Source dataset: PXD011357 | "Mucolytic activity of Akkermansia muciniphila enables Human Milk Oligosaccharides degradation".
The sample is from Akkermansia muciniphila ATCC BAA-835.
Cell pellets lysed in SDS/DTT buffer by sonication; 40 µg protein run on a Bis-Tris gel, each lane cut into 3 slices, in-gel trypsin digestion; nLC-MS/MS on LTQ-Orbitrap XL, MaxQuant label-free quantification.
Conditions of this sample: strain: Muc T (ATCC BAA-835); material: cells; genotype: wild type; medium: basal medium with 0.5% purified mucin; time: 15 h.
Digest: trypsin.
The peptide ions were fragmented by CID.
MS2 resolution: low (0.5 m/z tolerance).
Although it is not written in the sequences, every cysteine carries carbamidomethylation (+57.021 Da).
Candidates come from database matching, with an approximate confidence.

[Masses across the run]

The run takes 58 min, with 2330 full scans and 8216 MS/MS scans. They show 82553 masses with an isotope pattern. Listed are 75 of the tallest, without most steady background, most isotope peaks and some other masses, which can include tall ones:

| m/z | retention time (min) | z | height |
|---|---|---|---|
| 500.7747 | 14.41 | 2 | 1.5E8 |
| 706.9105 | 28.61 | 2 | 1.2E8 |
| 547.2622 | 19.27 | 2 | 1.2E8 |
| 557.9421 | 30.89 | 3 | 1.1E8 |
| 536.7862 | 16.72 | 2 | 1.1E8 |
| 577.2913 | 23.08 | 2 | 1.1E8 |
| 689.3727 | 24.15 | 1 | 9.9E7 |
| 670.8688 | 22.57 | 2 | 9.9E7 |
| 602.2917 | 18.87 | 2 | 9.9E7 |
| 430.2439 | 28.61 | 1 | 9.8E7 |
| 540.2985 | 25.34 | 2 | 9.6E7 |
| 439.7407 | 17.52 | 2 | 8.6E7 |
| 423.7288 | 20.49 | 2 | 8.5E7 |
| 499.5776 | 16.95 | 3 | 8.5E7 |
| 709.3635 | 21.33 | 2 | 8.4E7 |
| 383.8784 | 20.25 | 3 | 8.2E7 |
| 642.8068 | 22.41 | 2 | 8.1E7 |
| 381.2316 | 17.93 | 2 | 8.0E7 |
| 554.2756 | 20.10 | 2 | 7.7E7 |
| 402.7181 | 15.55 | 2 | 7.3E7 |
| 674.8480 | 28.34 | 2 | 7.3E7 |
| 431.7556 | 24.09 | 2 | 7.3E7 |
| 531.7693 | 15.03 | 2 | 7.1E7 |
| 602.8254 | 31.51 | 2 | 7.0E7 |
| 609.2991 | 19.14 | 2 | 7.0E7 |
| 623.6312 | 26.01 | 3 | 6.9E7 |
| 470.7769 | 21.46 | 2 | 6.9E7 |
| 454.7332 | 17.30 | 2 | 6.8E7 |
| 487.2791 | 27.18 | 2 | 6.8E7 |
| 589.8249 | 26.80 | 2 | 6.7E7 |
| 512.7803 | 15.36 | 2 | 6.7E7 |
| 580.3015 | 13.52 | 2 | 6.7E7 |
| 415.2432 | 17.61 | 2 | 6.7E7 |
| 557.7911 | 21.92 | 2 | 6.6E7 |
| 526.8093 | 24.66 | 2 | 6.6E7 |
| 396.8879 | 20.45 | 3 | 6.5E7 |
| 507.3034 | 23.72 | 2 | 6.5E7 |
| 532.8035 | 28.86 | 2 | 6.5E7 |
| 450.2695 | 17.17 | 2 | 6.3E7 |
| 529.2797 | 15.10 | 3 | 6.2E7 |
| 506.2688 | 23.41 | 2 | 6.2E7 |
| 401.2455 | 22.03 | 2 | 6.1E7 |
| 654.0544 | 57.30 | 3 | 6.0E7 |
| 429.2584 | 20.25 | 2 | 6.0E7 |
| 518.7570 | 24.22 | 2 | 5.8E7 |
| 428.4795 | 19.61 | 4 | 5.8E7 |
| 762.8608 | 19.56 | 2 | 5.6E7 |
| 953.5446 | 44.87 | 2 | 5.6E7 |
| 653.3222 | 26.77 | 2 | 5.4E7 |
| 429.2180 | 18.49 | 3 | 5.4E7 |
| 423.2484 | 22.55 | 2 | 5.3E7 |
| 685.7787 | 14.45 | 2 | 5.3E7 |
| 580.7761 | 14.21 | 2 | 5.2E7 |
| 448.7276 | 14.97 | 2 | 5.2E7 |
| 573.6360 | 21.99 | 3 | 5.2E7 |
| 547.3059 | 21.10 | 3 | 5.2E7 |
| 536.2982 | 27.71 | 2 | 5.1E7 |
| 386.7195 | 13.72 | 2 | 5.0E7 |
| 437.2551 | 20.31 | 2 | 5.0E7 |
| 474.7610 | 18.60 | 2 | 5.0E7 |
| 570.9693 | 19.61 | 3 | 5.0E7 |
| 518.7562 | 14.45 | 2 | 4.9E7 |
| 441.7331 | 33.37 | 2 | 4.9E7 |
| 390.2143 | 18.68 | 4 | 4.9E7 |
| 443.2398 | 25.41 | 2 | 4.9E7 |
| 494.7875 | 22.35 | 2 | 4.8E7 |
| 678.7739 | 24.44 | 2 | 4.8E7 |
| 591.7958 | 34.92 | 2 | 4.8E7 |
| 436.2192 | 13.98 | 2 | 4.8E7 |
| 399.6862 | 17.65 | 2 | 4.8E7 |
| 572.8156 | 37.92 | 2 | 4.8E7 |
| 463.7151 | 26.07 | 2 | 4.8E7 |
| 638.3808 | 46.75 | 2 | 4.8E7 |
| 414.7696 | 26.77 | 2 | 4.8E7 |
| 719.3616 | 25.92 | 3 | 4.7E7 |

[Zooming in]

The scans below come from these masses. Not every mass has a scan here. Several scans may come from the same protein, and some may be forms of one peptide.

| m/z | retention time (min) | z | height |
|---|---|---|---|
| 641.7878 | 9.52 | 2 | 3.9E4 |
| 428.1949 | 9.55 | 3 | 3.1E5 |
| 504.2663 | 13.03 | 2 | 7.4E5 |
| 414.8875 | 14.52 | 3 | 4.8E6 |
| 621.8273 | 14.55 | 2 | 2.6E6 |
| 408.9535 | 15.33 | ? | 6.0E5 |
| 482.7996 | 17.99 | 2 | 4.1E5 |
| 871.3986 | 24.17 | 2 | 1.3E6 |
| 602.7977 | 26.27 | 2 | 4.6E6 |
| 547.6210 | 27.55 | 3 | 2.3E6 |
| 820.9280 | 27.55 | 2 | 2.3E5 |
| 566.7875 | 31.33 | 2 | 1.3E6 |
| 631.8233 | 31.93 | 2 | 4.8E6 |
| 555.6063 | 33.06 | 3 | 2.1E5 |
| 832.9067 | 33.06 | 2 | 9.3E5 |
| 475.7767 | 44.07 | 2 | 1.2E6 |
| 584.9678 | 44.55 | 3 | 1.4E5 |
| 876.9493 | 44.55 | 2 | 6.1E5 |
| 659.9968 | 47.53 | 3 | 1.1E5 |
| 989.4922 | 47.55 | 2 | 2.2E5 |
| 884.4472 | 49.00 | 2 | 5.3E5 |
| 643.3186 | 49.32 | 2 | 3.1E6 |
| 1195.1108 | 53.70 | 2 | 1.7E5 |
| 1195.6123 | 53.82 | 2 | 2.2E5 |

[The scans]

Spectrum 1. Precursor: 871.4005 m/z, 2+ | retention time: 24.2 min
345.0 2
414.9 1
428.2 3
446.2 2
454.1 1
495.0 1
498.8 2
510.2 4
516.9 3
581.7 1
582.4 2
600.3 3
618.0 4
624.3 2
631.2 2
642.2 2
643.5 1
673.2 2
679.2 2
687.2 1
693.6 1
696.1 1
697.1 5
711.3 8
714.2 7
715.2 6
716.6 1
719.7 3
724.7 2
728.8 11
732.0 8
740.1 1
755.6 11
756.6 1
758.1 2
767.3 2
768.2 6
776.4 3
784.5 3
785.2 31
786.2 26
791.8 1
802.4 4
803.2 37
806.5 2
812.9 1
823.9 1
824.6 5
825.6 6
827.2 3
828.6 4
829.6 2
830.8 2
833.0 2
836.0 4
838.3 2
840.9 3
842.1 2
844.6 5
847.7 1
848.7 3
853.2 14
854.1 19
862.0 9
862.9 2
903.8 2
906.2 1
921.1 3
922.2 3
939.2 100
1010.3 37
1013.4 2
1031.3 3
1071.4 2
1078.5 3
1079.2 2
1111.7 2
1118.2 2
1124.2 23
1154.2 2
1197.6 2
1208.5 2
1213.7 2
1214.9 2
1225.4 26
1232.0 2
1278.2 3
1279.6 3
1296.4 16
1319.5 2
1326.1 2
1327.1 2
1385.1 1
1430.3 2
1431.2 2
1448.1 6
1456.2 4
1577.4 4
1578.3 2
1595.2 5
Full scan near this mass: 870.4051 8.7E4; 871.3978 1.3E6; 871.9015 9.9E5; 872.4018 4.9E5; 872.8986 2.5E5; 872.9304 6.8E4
Peak assignments: 510.2 y4; 624.3 y5; 711.3 y6; 939.2 y8; 1010.3 y9; 1124.2 y10; 1225.4 y11; 1296.4 y12; 728.8 y13++; 516.9 b5; 618.0 b6; 732.0 b7; 803.2 b8; 1031.3 b10; 1319.5 b13; 921.1 y8-H2O; 428.2 b4-H2O; 600.3 b6-H2O; 714.2 b7-H2O; 1430.3 b14-H2O; 1577.4 b15-H2O; 785.2 y14++ or b8-H2O; 862.0 parent-H2O++; 1431.2 b14-H2O isotope; 1578.3 b15-H2O isotope
Sequence: ATLCATNAPMSNSEFK (confidence 99%)
From: Two component regulator propeller domain protein (Amuc_0371, B2UN98)

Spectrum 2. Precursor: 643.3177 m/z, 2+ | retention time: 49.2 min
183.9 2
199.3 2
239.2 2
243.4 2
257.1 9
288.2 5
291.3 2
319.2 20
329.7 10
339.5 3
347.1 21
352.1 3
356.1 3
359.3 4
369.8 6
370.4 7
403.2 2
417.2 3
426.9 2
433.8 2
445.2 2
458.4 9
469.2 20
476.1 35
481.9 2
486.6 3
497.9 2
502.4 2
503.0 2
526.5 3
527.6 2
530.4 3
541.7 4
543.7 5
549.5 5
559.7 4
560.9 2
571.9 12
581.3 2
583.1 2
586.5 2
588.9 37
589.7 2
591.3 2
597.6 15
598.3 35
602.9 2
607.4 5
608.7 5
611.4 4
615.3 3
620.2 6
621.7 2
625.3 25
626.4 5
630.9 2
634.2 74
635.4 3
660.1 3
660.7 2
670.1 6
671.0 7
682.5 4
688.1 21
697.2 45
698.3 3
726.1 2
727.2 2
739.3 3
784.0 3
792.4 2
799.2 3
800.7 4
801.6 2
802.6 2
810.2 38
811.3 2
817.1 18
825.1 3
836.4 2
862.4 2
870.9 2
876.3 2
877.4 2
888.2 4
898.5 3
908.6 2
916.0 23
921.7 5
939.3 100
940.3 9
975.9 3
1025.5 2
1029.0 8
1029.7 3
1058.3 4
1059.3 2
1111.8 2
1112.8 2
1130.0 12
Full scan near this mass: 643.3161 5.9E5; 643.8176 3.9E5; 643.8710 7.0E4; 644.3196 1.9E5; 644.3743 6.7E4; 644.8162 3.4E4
Peak assignments: 257.1 y2; 469.2 y4; 598.3 y5; 697.2 y6; 810.2 y7; 939.3 y8; 347.1 b2; 476.1 b3; 588.9 b4; 688.1 b5; 817.1 b6; 916.0 b7; 352.1 y3-H2O; 792.4 y7-H2O; 799.2 b6-H2O; 319.2 a2; 634.2 parent-H2O++; 589.7 b4 isotope; 698.3 y6 isotope; 811.3 y7 isotope; 940.3 y8 isotope
Sequence: CWELVEVLTH (confidence 99%)
From: Small ribosomal subunit protein uS17 (rpsQ, B2UMT0)

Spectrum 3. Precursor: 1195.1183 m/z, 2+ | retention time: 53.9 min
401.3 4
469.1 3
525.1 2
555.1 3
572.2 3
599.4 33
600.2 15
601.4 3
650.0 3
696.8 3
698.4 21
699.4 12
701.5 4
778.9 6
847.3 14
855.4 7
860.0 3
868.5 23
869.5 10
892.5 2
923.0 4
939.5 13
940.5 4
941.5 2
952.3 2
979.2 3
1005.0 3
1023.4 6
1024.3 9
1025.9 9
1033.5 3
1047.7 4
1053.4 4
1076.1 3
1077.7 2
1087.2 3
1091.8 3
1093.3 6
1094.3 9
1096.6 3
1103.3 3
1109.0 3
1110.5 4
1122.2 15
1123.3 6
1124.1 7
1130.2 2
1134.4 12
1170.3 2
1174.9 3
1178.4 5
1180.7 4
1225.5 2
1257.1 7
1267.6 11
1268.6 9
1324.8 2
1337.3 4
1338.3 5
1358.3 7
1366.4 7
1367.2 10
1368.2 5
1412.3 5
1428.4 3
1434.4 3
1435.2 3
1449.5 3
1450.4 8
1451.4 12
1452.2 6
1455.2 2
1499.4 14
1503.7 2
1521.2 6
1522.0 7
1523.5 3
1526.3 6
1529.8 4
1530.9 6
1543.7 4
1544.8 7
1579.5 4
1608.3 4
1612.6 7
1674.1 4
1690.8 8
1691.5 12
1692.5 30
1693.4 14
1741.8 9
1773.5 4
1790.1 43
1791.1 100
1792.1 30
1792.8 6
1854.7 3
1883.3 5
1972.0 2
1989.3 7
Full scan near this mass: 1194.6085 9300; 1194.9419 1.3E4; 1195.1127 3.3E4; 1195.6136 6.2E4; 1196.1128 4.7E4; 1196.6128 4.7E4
Peak assignments: 401.3 y3; 599.4 y5; 698.4 y6; 868.5 y8; 939.5 y9; 1180.7 y12; 1267.6 y13; 1529.8 y15; 847.3 y16++; 1790.1 y17; 1023.4 b8; 1791.1 b17; 469.1 b4-H2O; 1503.7 b14-H2O; 572.2 a5; 1094.3 a9; 699.4 y6 isotope; 869.5 y8 isotope; 940.5 y9 isotope; 1268.6 y13 isotope; 1792.1 b17 isotope
Sequence: MPEELPYYVSGALAGIVPTPER (confidence 99%)
From: Two component regulator propeller domain protein (Amuc_0371, B2UN98)

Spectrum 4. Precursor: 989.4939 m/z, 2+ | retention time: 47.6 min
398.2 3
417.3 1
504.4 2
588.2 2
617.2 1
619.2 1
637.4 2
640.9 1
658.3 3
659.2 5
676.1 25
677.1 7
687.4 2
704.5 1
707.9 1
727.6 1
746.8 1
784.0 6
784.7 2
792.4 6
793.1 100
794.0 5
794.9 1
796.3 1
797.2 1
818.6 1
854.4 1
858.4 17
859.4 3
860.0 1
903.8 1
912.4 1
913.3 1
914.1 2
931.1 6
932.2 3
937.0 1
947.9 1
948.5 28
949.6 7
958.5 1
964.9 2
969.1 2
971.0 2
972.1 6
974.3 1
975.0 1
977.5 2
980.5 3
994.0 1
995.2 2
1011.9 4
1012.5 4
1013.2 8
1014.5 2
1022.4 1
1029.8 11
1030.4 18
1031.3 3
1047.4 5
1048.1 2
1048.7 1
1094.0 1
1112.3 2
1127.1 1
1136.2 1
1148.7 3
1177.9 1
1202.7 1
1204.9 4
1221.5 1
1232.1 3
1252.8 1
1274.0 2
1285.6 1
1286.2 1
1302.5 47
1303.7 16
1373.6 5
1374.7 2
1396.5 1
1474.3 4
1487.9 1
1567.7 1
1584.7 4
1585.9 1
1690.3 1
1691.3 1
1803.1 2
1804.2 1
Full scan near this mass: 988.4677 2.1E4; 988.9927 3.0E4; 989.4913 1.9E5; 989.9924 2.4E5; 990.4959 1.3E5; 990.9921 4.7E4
Peak assignments: 948.5 y8; 1047.4 y9; 1302.5 y12; 1373.6 y13; 1584.7 y15; 793.1 y15++; 858.4 y16++; 676.1 b6; 931.1 b9; 659.2 b6-NH3; 1013.2 b10-NH3; 1030.4 y9-NH3 or b10; 980.5 parent-H2O++; 677.1 b6 isotope; 932.2 b9 isotope; 949.6 y8 isotope; 1303.7 y12 isotope; 1374.7 y13 isotope; 1585.9 y15 isotope
Sequence: DFMPNAPGTVPFSLSELR (confidence 99%)
From: Two component regulator propeller domain protein (Amuc_0371, B2UN98)

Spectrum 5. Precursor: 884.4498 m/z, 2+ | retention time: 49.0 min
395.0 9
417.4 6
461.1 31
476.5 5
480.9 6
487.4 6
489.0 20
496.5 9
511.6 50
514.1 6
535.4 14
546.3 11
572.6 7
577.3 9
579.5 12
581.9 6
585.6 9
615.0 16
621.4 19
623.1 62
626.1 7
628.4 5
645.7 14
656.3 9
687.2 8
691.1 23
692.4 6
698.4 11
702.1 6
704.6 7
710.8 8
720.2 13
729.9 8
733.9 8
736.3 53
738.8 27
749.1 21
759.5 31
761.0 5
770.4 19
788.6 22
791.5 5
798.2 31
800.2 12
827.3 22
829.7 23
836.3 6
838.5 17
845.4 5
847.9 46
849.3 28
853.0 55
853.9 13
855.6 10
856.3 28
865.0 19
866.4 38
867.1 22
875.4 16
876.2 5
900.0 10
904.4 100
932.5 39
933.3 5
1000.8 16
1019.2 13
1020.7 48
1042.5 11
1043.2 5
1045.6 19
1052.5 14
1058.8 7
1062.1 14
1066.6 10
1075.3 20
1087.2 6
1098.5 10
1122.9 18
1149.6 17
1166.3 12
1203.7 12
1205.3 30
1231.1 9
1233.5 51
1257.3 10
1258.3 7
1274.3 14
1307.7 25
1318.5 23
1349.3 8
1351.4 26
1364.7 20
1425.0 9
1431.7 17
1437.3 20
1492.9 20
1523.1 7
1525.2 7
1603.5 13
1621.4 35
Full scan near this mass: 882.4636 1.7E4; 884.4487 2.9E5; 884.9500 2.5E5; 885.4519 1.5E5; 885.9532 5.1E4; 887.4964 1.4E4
Peak assignments: 845.4 y7; 932.5 y8; 1045.6 y9; 1307.7 y11; 461.1 b4; 836.3 b7; 1364.7 b12; 1492.9 b13; 628.4 y5-NH3; 875.4 parent-H2O++; 933.3 y8 isotope
Sequence: MLSEDFISSIIQQEK (confidence 55%)
From: Two component regulator propeller domain protein (Amuc_0371, B2UN98), if the peptide is right

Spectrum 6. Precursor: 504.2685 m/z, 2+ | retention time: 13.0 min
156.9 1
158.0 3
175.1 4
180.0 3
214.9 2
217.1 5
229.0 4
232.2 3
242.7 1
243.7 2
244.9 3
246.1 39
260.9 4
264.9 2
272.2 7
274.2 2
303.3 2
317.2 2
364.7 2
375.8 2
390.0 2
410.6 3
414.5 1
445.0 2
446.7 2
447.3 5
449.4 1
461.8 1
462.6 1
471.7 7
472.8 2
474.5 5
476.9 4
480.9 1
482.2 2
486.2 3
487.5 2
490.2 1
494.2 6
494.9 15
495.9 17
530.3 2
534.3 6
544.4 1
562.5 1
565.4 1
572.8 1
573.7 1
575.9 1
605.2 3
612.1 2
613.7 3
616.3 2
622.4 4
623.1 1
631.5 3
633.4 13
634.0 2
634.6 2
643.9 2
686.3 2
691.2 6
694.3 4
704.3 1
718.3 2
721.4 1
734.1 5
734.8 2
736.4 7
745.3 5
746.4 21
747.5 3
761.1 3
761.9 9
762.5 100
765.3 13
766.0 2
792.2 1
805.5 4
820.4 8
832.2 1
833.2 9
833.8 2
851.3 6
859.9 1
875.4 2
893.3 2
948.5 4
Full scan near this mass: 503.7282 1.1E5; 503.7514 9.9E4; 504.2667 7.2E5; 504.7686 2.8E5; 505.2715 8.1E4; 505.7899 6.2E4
Peak assignments: 175.1 y1; 246.1 y2; 736.4 y6; 851.3 y7; 272.2 b2; 534.3 b4; 633.4 b5; 762.5 b6; 833.2 b7; 745.3 b6-NH3
Sequence: RDYVVEAR (confidence 99%)
From: Two component regulator propeller domain protein (Amuc_0371, B2UN98)

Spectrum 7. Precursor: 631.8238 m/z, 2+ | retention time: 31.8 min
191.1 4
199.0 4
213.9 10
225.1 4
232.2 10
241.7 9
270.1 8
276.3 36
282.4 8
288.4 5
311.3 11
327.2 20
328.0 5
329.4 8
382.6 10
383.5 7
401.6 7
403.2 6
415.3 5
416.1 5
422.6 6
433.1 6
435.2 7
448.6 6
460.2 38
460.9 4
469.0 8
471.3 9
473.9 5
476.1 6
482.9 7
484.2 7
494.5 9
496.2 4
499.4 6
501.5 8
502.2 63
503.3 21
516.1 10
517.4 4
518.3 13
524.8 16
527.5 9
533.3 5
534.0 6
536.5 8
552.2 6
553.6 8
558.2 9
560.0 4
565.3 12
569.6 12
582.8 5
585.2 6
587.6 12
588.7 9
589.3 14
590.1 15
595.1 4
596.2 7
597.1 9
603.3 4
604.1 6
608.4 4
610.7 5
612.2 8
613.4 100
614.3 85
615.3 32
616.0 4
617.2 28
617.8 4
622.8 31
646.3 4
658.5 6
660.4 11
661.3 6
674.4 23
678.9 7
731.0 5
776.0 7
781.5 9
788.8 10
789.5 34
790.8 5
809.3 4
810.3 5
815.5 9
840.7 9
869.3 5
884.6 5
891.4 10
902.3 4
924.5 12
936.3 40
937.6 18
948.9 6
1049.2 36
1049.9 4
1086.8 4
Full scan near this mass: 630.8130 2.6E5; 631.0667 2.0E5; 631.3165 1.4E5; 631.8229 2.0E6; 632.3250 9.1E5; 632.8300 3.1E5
Peak assignments: 674.4 y6; 789.5 y7; 936.3 y8; 469.0 y8++; 1049.2 y9; 213.9 b2; 327.2 b3; 589.3 b5; 902.3 b8; 622.8 parent-H2O++
Sequence: NVLFDPTDSVR (confidence 98%)
From: Two component regulator propeller domain protein (Amuc_0371, B2UN98)

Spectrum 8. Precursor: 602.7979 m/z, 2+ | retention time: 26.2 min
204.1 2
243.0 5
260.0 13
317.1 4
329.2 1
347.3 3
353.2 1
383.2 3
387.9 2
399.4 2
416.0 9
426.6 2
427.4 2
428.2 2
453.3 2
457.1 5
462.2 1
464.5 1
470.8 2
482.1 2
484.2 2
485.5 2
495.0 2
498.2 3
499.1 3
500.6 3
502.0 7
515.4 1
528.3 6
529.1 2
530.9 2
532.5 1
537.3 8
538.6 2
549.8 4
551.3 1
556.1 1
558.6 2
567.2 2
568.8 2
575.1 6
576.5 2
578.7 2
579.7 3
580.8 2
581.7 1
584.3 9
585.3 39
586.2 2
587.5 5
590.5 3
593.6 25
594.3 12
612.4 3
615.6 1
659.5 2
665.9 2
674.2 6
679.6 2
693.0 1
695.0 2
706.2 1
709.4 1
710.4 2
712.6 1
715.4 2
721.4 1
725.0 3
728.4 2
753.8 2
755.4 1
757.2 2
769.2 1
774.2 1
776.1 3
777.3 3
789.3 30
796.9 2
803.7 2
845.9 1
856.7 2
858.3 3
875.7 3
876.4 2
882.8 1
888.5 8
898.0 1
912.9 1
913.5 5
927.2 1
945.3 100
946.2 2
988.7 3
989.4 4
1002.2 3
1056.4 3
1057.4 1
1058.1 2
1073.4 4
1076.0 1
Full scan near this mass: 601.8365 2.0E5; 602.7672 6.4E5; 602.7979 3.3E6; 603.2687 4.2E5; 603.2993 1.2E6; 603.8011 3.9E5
Peak assignments: 575.1 y5; 674.2 y6; 789.3 y7; 888.5 y8; 945.3 y9; 1073.4 y10; 537.3 y10++; 260.0 b2; 317.1 b3; 416.0 b4; 858.3 b8; 1056.4 y10-NH3; 243.0 b2-NH3; 593.6 parent-H2O++; 946.2 y9 isotope; 1057.4 y10-NH3 isotope
Sequence: MQGVDVLDAEK (confidence 99%)
From: Two component regulator propeller domain protein (Amuc_0371, B2UN98)

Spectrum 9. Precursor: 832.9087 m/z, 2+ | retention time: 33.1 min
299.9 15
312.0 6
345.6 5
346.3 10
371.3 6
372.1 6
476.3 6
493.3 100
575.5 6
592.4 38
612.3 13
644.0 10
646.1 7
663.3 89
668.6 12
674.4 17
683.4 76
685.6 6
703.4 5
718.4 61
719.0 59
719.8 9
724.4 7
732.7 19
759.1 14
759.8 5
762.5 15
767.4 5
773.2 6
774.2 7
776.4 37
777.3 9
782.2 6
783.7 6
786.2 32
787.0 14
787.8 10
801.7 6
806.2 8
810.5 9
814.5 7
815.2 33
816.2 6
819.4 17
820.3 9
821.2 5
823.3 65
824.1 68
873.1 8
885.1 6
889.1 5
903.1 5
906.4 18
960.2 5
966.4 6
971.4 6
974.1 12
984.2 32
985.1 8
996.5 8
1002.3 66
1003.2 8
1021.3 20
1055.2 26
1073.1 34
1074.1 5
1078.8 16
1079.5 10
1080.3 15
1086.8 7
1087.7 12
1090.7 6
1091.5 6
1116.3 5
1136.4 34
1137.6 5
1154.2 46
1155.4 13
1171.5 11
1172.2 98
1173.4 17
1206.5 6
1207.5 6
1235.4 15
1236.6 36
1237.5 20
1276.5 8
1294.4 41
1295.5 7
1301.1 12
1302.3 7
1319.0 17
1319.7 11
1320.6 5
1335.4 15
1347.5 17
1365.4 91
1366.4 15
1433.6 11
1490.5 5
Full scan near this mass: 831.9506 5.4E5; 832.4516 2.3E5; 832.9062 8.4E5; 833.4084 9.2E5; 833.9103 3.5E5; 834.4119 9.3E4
Peak assignments: 493.3 y4; 592.4 y5; 663.3 y6; 762.5 y7; 819.4 y8; 906.4 y9; 1021.3 y10; 1136.4 y11; 1294.4 y13; 1365.4 y14; 683.4 y14++; 776.4 y15++; 299.9 b2; 644.0 b6; 759.1 b7; 903.1 b9; 1002.3 b10; 1172.2 b12; 1319.7 b13; 1433.6 b14; 1490.5 b15; 646.1 y6-NH3; 1276.5 y13-H2O; 1347.5 y14-H2O; 885.1 b9-H2O; 1055.2 b11-H2O; 824.1 parent-H2O++; 820.3 y8 isotope; 1003.2 b10 isotope; 1137.6 y11 isotope; 1295.5 y13 isotope; 1320.6 b13 isotope; 1366.4 y14 isotope
Sequence: IWAGTDDSGVAVFNGR (confidence 99%)
From: Two component regulator propeller domain protein (Amuc_0371, B2UN98)

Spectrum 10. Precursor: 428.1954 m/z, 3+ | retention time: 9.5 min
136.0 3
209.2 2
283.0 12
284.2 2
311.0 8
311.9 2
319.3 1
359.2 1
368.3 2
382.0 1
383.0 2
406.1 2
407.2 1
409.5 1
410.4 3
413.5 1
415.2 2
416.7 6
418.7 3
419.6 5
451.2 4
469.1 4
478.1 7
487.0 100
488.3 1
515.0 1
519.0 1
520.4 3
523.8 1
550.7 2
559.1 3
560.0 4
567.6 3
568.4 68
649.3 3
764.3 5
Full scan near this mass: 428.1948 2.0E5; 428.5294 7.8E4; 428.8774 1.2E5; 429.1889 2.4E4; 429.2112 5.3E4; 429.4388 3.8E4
Peak assignments: 406.1 y4; 649.3 y6; 764.3 y7; 451.2 y8++; 487.0 y9++; 568.4 y10++; 311.0 b2; 283.0 a2; 136.0 imm. Y
Sequence: FYAHDENSTAK (confidence 99%)
From: Small ribosomal subunit protein uS17 (rpsQ, B2UMT0)

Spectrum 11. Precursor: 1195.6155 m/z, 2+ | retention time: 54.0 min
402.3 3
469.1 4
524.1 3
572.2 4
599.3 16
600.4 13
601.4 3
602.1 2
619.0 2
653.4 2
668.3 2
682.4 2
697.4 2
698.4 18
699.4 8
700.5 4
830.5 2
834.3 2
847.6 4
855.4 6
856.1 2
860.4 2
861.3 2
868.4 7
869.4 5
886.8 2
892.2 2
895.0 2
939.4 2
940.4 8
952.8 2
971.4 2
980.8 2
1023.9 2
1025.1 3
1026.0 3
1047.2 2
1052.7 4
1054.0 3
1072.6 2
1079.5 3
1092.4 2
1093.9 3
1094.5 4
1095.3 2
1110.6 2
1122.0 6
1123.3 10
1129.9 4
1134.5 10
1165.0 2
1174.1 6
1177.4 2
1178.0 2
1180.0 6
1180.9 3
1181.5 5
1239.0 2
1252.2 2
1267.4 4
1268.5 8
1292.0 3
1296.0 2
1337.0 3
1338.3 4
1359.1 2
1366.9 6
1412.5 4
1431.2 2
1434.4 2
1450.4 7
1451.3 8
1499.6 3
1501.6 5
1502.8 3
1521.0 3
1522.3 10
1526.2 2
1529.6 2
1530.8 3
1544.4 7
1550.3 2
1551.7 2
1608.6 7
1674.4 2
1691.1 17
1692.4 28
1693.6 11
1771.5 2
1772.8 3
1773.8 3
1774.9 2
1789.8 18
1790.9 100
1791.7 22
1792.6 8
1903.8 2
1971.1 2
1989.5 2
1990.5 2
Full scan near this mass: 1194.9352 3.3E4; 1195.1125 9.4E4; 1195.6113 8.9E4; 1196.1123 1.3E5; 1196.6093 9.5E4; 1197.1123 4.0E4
Peak assignments: 599.3 y5; 698.4 y6; 868.4 y8; 939.4 y9; 1052.7 y10; 1123.3 y11; 1366.9 y14; 1789.8 y17; 860.4 b7; 1790.9 b17; 469.1 b4-H2O; 572.2 a5; 1094.5 a9; 1181.5 a10; 699.4 y6 isotope; 1791.7 b17 isotope
Sequence: MPEELPYYVSGALAGIVPTPER picked at isotope +1 (confidence 99%)
From: Two component regulator propeller domain protein (Amuc_0371, B2UN98)

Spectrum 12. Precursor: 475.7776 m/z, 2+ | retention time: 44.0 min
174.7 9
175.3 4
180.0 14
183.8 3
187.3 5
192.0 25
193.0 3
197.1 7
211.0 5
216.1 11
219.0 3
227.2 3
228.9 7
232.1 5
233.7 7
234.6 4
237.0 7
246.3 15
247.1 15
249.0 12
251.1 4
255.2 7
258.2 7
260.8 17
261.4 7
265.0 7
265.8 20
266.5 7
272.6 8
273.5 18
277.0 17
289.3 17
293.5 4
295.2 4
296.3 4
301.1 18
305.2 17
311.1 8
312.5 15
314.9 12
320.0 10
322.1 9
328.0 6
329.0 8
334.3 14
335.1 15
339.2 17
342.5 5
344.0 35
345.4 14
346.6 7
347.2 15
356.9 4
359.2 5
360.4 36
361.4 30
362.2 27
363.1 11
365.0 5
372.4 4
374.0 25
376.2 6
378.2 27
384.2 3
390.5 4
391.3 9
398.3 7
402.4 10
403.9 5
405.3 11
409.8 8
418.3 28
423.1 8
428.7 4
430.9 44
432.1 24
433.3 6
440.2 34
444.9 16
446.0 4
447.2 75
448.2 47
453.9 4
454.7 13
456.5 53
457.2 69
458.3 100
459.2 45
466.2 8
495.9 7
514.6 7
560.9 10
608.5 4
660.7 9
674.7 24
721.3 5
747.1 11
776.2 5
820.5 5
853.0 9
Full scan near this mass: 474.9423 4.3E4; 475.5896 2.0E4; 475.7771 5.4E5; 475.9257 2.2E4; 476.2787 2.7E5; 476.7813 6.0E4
Peak assignments: -
Sequence: no reliable match

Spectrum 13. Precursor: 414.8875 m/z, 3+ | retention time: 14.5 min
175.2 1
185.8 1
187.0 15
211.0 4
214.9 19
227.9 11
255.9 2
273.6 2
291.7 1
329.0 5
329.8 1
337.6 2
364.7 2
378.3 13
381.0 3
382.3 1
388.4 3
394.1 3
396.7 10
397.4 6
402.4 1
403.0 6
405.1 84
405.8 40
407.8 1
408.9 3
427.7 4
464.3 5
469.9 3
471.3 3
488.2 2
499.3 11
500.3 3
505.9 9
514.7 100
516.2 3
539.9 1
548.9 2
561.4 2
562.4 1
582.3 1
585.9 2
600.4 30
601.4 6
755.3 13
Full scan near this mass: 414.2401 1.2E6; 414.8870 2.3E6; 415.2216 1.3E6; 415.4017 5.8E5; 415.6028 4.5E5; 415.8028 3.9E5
Peak assignments: 464.3 y4; 755.3 y7; 378.3 y7++; 427.7 y8++; 514.7 y10++; 505.9 y10-H2O++; 187.0 a2
Sequence: TLSSVPGHPGYK (confidence 99%)
From: Two component regulator propeller domain protein (Amuc_0371, B2UN98)

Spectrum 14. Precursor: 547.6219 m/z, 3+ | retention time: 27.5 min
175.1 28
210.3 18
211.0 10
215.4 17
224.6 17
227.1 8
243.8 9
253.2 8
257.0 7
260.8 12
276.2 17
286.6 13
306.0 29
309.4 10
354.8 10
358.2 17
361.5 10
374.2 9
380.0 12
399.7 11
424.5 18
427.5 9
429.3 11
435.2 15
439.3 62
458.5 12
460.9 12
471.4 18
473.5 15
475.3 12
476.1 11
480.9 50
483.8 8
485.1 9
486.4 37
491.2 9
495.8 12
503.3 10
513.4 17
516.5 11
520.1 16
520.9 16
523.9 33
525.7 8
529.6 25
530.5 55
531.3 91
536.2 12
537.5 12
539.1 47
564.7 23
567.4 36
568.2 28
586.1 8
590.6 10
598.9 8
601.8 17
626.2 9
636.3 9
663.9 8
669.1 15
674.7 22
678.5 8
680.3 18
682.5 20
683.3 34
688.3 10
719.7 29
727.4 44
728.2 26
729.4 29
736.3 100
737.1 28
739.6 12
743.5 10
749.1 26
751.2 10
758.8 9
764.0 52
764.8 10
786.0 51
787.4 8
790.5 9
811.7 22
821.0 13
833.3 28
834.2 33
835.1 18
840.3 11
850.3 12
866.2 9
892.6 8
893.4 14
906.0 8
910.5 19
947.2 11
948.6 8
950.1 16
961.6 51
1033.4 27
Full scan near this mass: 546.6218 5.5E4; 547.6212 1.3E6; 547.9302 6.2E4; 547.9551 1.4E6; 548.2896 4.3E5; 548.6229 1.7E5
Peak assignments: 175.1 y1; 276.2 y2; 439.3 y3; 567.4 y4; 680.3 y5; 736.3 y11++; 961.6 b8; 601.8 b10++; 683.3 b11++
Sequence: AVCKPLYELQYTR (confidence 95%)
From: Two component regulator propeller domain protein (Amuc_0371, B2UN98)

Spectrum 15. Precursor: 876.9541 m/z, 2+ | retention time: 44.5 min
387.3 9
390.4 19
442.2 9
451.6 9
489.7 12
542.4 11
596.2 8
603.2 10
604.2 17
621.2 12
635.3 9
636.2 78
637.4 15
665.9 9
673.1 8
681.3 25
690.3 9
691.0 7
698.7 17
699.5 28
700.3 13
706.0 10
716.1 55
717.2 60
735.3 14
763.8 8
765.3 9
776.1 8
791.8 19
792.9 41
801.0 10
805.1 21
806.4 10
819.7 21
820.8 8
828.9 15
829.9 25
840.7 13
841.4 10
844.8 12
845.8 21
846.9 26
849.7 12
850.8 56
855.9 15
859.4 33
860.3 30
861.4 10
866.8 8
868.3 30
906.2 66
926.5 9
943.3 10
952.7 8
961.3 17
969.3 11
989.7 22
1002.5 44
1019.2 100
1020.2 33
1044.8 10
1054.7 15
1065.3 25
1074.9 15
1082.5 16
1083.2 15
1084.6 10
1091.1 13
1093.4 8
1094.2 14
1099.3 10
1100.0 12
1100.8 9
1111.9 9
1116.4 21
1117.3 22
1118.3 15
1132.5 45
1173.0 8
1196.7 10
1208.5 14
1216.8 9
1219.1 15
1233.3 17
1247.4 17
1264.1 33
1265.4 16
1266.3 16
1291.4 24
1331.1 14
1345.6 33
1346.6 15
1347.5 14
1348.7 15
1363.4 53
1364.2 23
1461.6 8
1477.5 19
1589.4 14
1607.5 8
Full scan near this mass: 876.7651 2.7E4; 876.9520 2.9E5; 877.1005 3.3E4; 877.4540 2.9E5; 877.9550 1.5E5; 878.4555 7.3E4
Peak assignments: 636.2 y5; 735.3 y6; 906.2 y8; 1019.2 y9; 1132.5 y10; 1233.3 y11; 819.7 y15++; 621.2 b6; 961.3 b9; 1117.3 b11; 1363.4 b13; 1477.5 b14; 716.1 b7-H2O; 943.3 b9-H2O; 1099.3 b11-H2O; 1247.4 b12-NH3; 1589.4 b15-NH3; 706.0 a7; 717.2 b7-NH3 or y6-H2O; 637.4 y5 isotope; 1020.2 y9 isotope; 1118.3 b11 isotope
Sequence: NGSFNTILNGVFVNEK (confidence 99%)
From: Two component regulator propeller domain protein (Amuc_0371, B2UN98)

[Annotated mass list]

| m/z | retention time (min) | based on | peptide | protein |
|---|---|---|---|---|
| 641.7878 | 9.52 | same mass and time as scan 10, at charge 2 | FYAHDENSTAK | rpsQ |
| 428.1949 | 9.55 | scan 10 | FYAHDENSTAK | rpsQ |
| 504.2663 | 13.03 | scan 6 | RDYVVEAR | Two component regulator propeller domain protein (B2UN98) |
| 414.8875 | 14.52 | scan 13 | TLSSVPGHPGYK | Two component regulator propeller domain protein (B2UN98) |
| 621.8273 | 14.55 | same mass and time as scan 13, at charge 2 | TLSSVPGHPGYK | Two component regulator propeller domain protein (B2UN98) |
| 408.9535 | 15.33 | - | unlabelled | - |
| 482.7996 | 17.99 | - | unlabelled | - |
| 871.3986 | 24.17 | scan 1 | ATLCATNAPMSNSEFK | Two component regulator propeller domain protein (B2UN98) |
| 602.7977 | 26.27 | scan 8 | MQGVDVLDAEK | Two component regulator propeller domain protein (B2UN98) |
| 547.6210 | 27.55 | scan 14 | AVCKPLYELQYTR | Two component regulator propeller domain protein (B2UN98) |
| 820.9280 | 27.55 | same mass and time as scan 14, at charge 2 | AVCKPLYELQYTR | Two component regulator propeller domain protein (B2UN98) |
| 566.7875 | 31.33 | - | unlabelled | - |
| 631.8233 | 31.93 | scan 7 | NVLFDPTDSVR | Two component regulator propeller domain protein (B2UN98) |
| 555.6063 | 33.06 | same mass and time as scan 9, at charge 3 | IWAGTDDSGVAVFNGR | Two component regulator propeller domain protein (B2UN98) |
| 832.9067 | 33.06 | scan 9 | IWAGTDDSGVAVFNGR | Two component regulator propeller domain protein (B2UN98) |
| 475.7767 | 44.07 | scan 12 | unlabelled | - |
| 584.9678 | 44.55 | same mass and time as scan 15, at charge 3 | NGSFNTILNGVFVNEK | Two component regulator propeller domain protein (B2UN98) |
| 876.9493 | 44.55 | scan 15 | NGSFNTILNGVFVNEK | Two component regulator propeller domain protein (B2UN98) |
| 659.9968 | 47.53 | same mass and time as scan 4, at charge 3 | DFMPNAPGTVPFSLSELR | Two component regulator propeller domain protein (B2UN98) |
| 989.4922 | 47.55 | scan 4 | DFMPNAPGTVPFSLSELR | Two component regulator propeller domain protein (B2UN98) |
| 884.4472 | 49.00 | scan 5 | MLSEDFISSIIQQEK (uncertain) | Two component regulator propeller domain protein (B2UN98), if the peptide is right |
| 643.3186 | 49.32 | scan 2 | CWELVEVLTH | rpsQ |
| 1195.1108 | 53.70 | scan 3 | MPEELPYYVSGALAGIVPTPER | Two component regulator propeller domain protein (B2UN98) |
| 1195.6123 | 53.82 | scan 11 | MPEELPYYVSGALAGIVPTPER picked at isotope +1 | Two component regulator propeller domain protein (B2UN98) |

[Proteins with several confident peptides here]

- Scans 1, 3, 4, 6, 7, 8, 9, 11, 13, 14 and 15: 10 peptides of Two component regulator propeller domain protein (Amuc_0371, B2UN98). These scans cover residues 104-119, 325-335, 445-460, 468-479, 515-525, 576-583, 658-673, 680-701, 713-725 and 798-815 of its 858 residues. Scan 5 may belong here too.
- Scans 2 and 10: 2 peptides of Small ribosomal subunit protein uS17 (rpsQ, B2UMT0). These scans cover residues 53-63 and 81-90 of its 90 residues.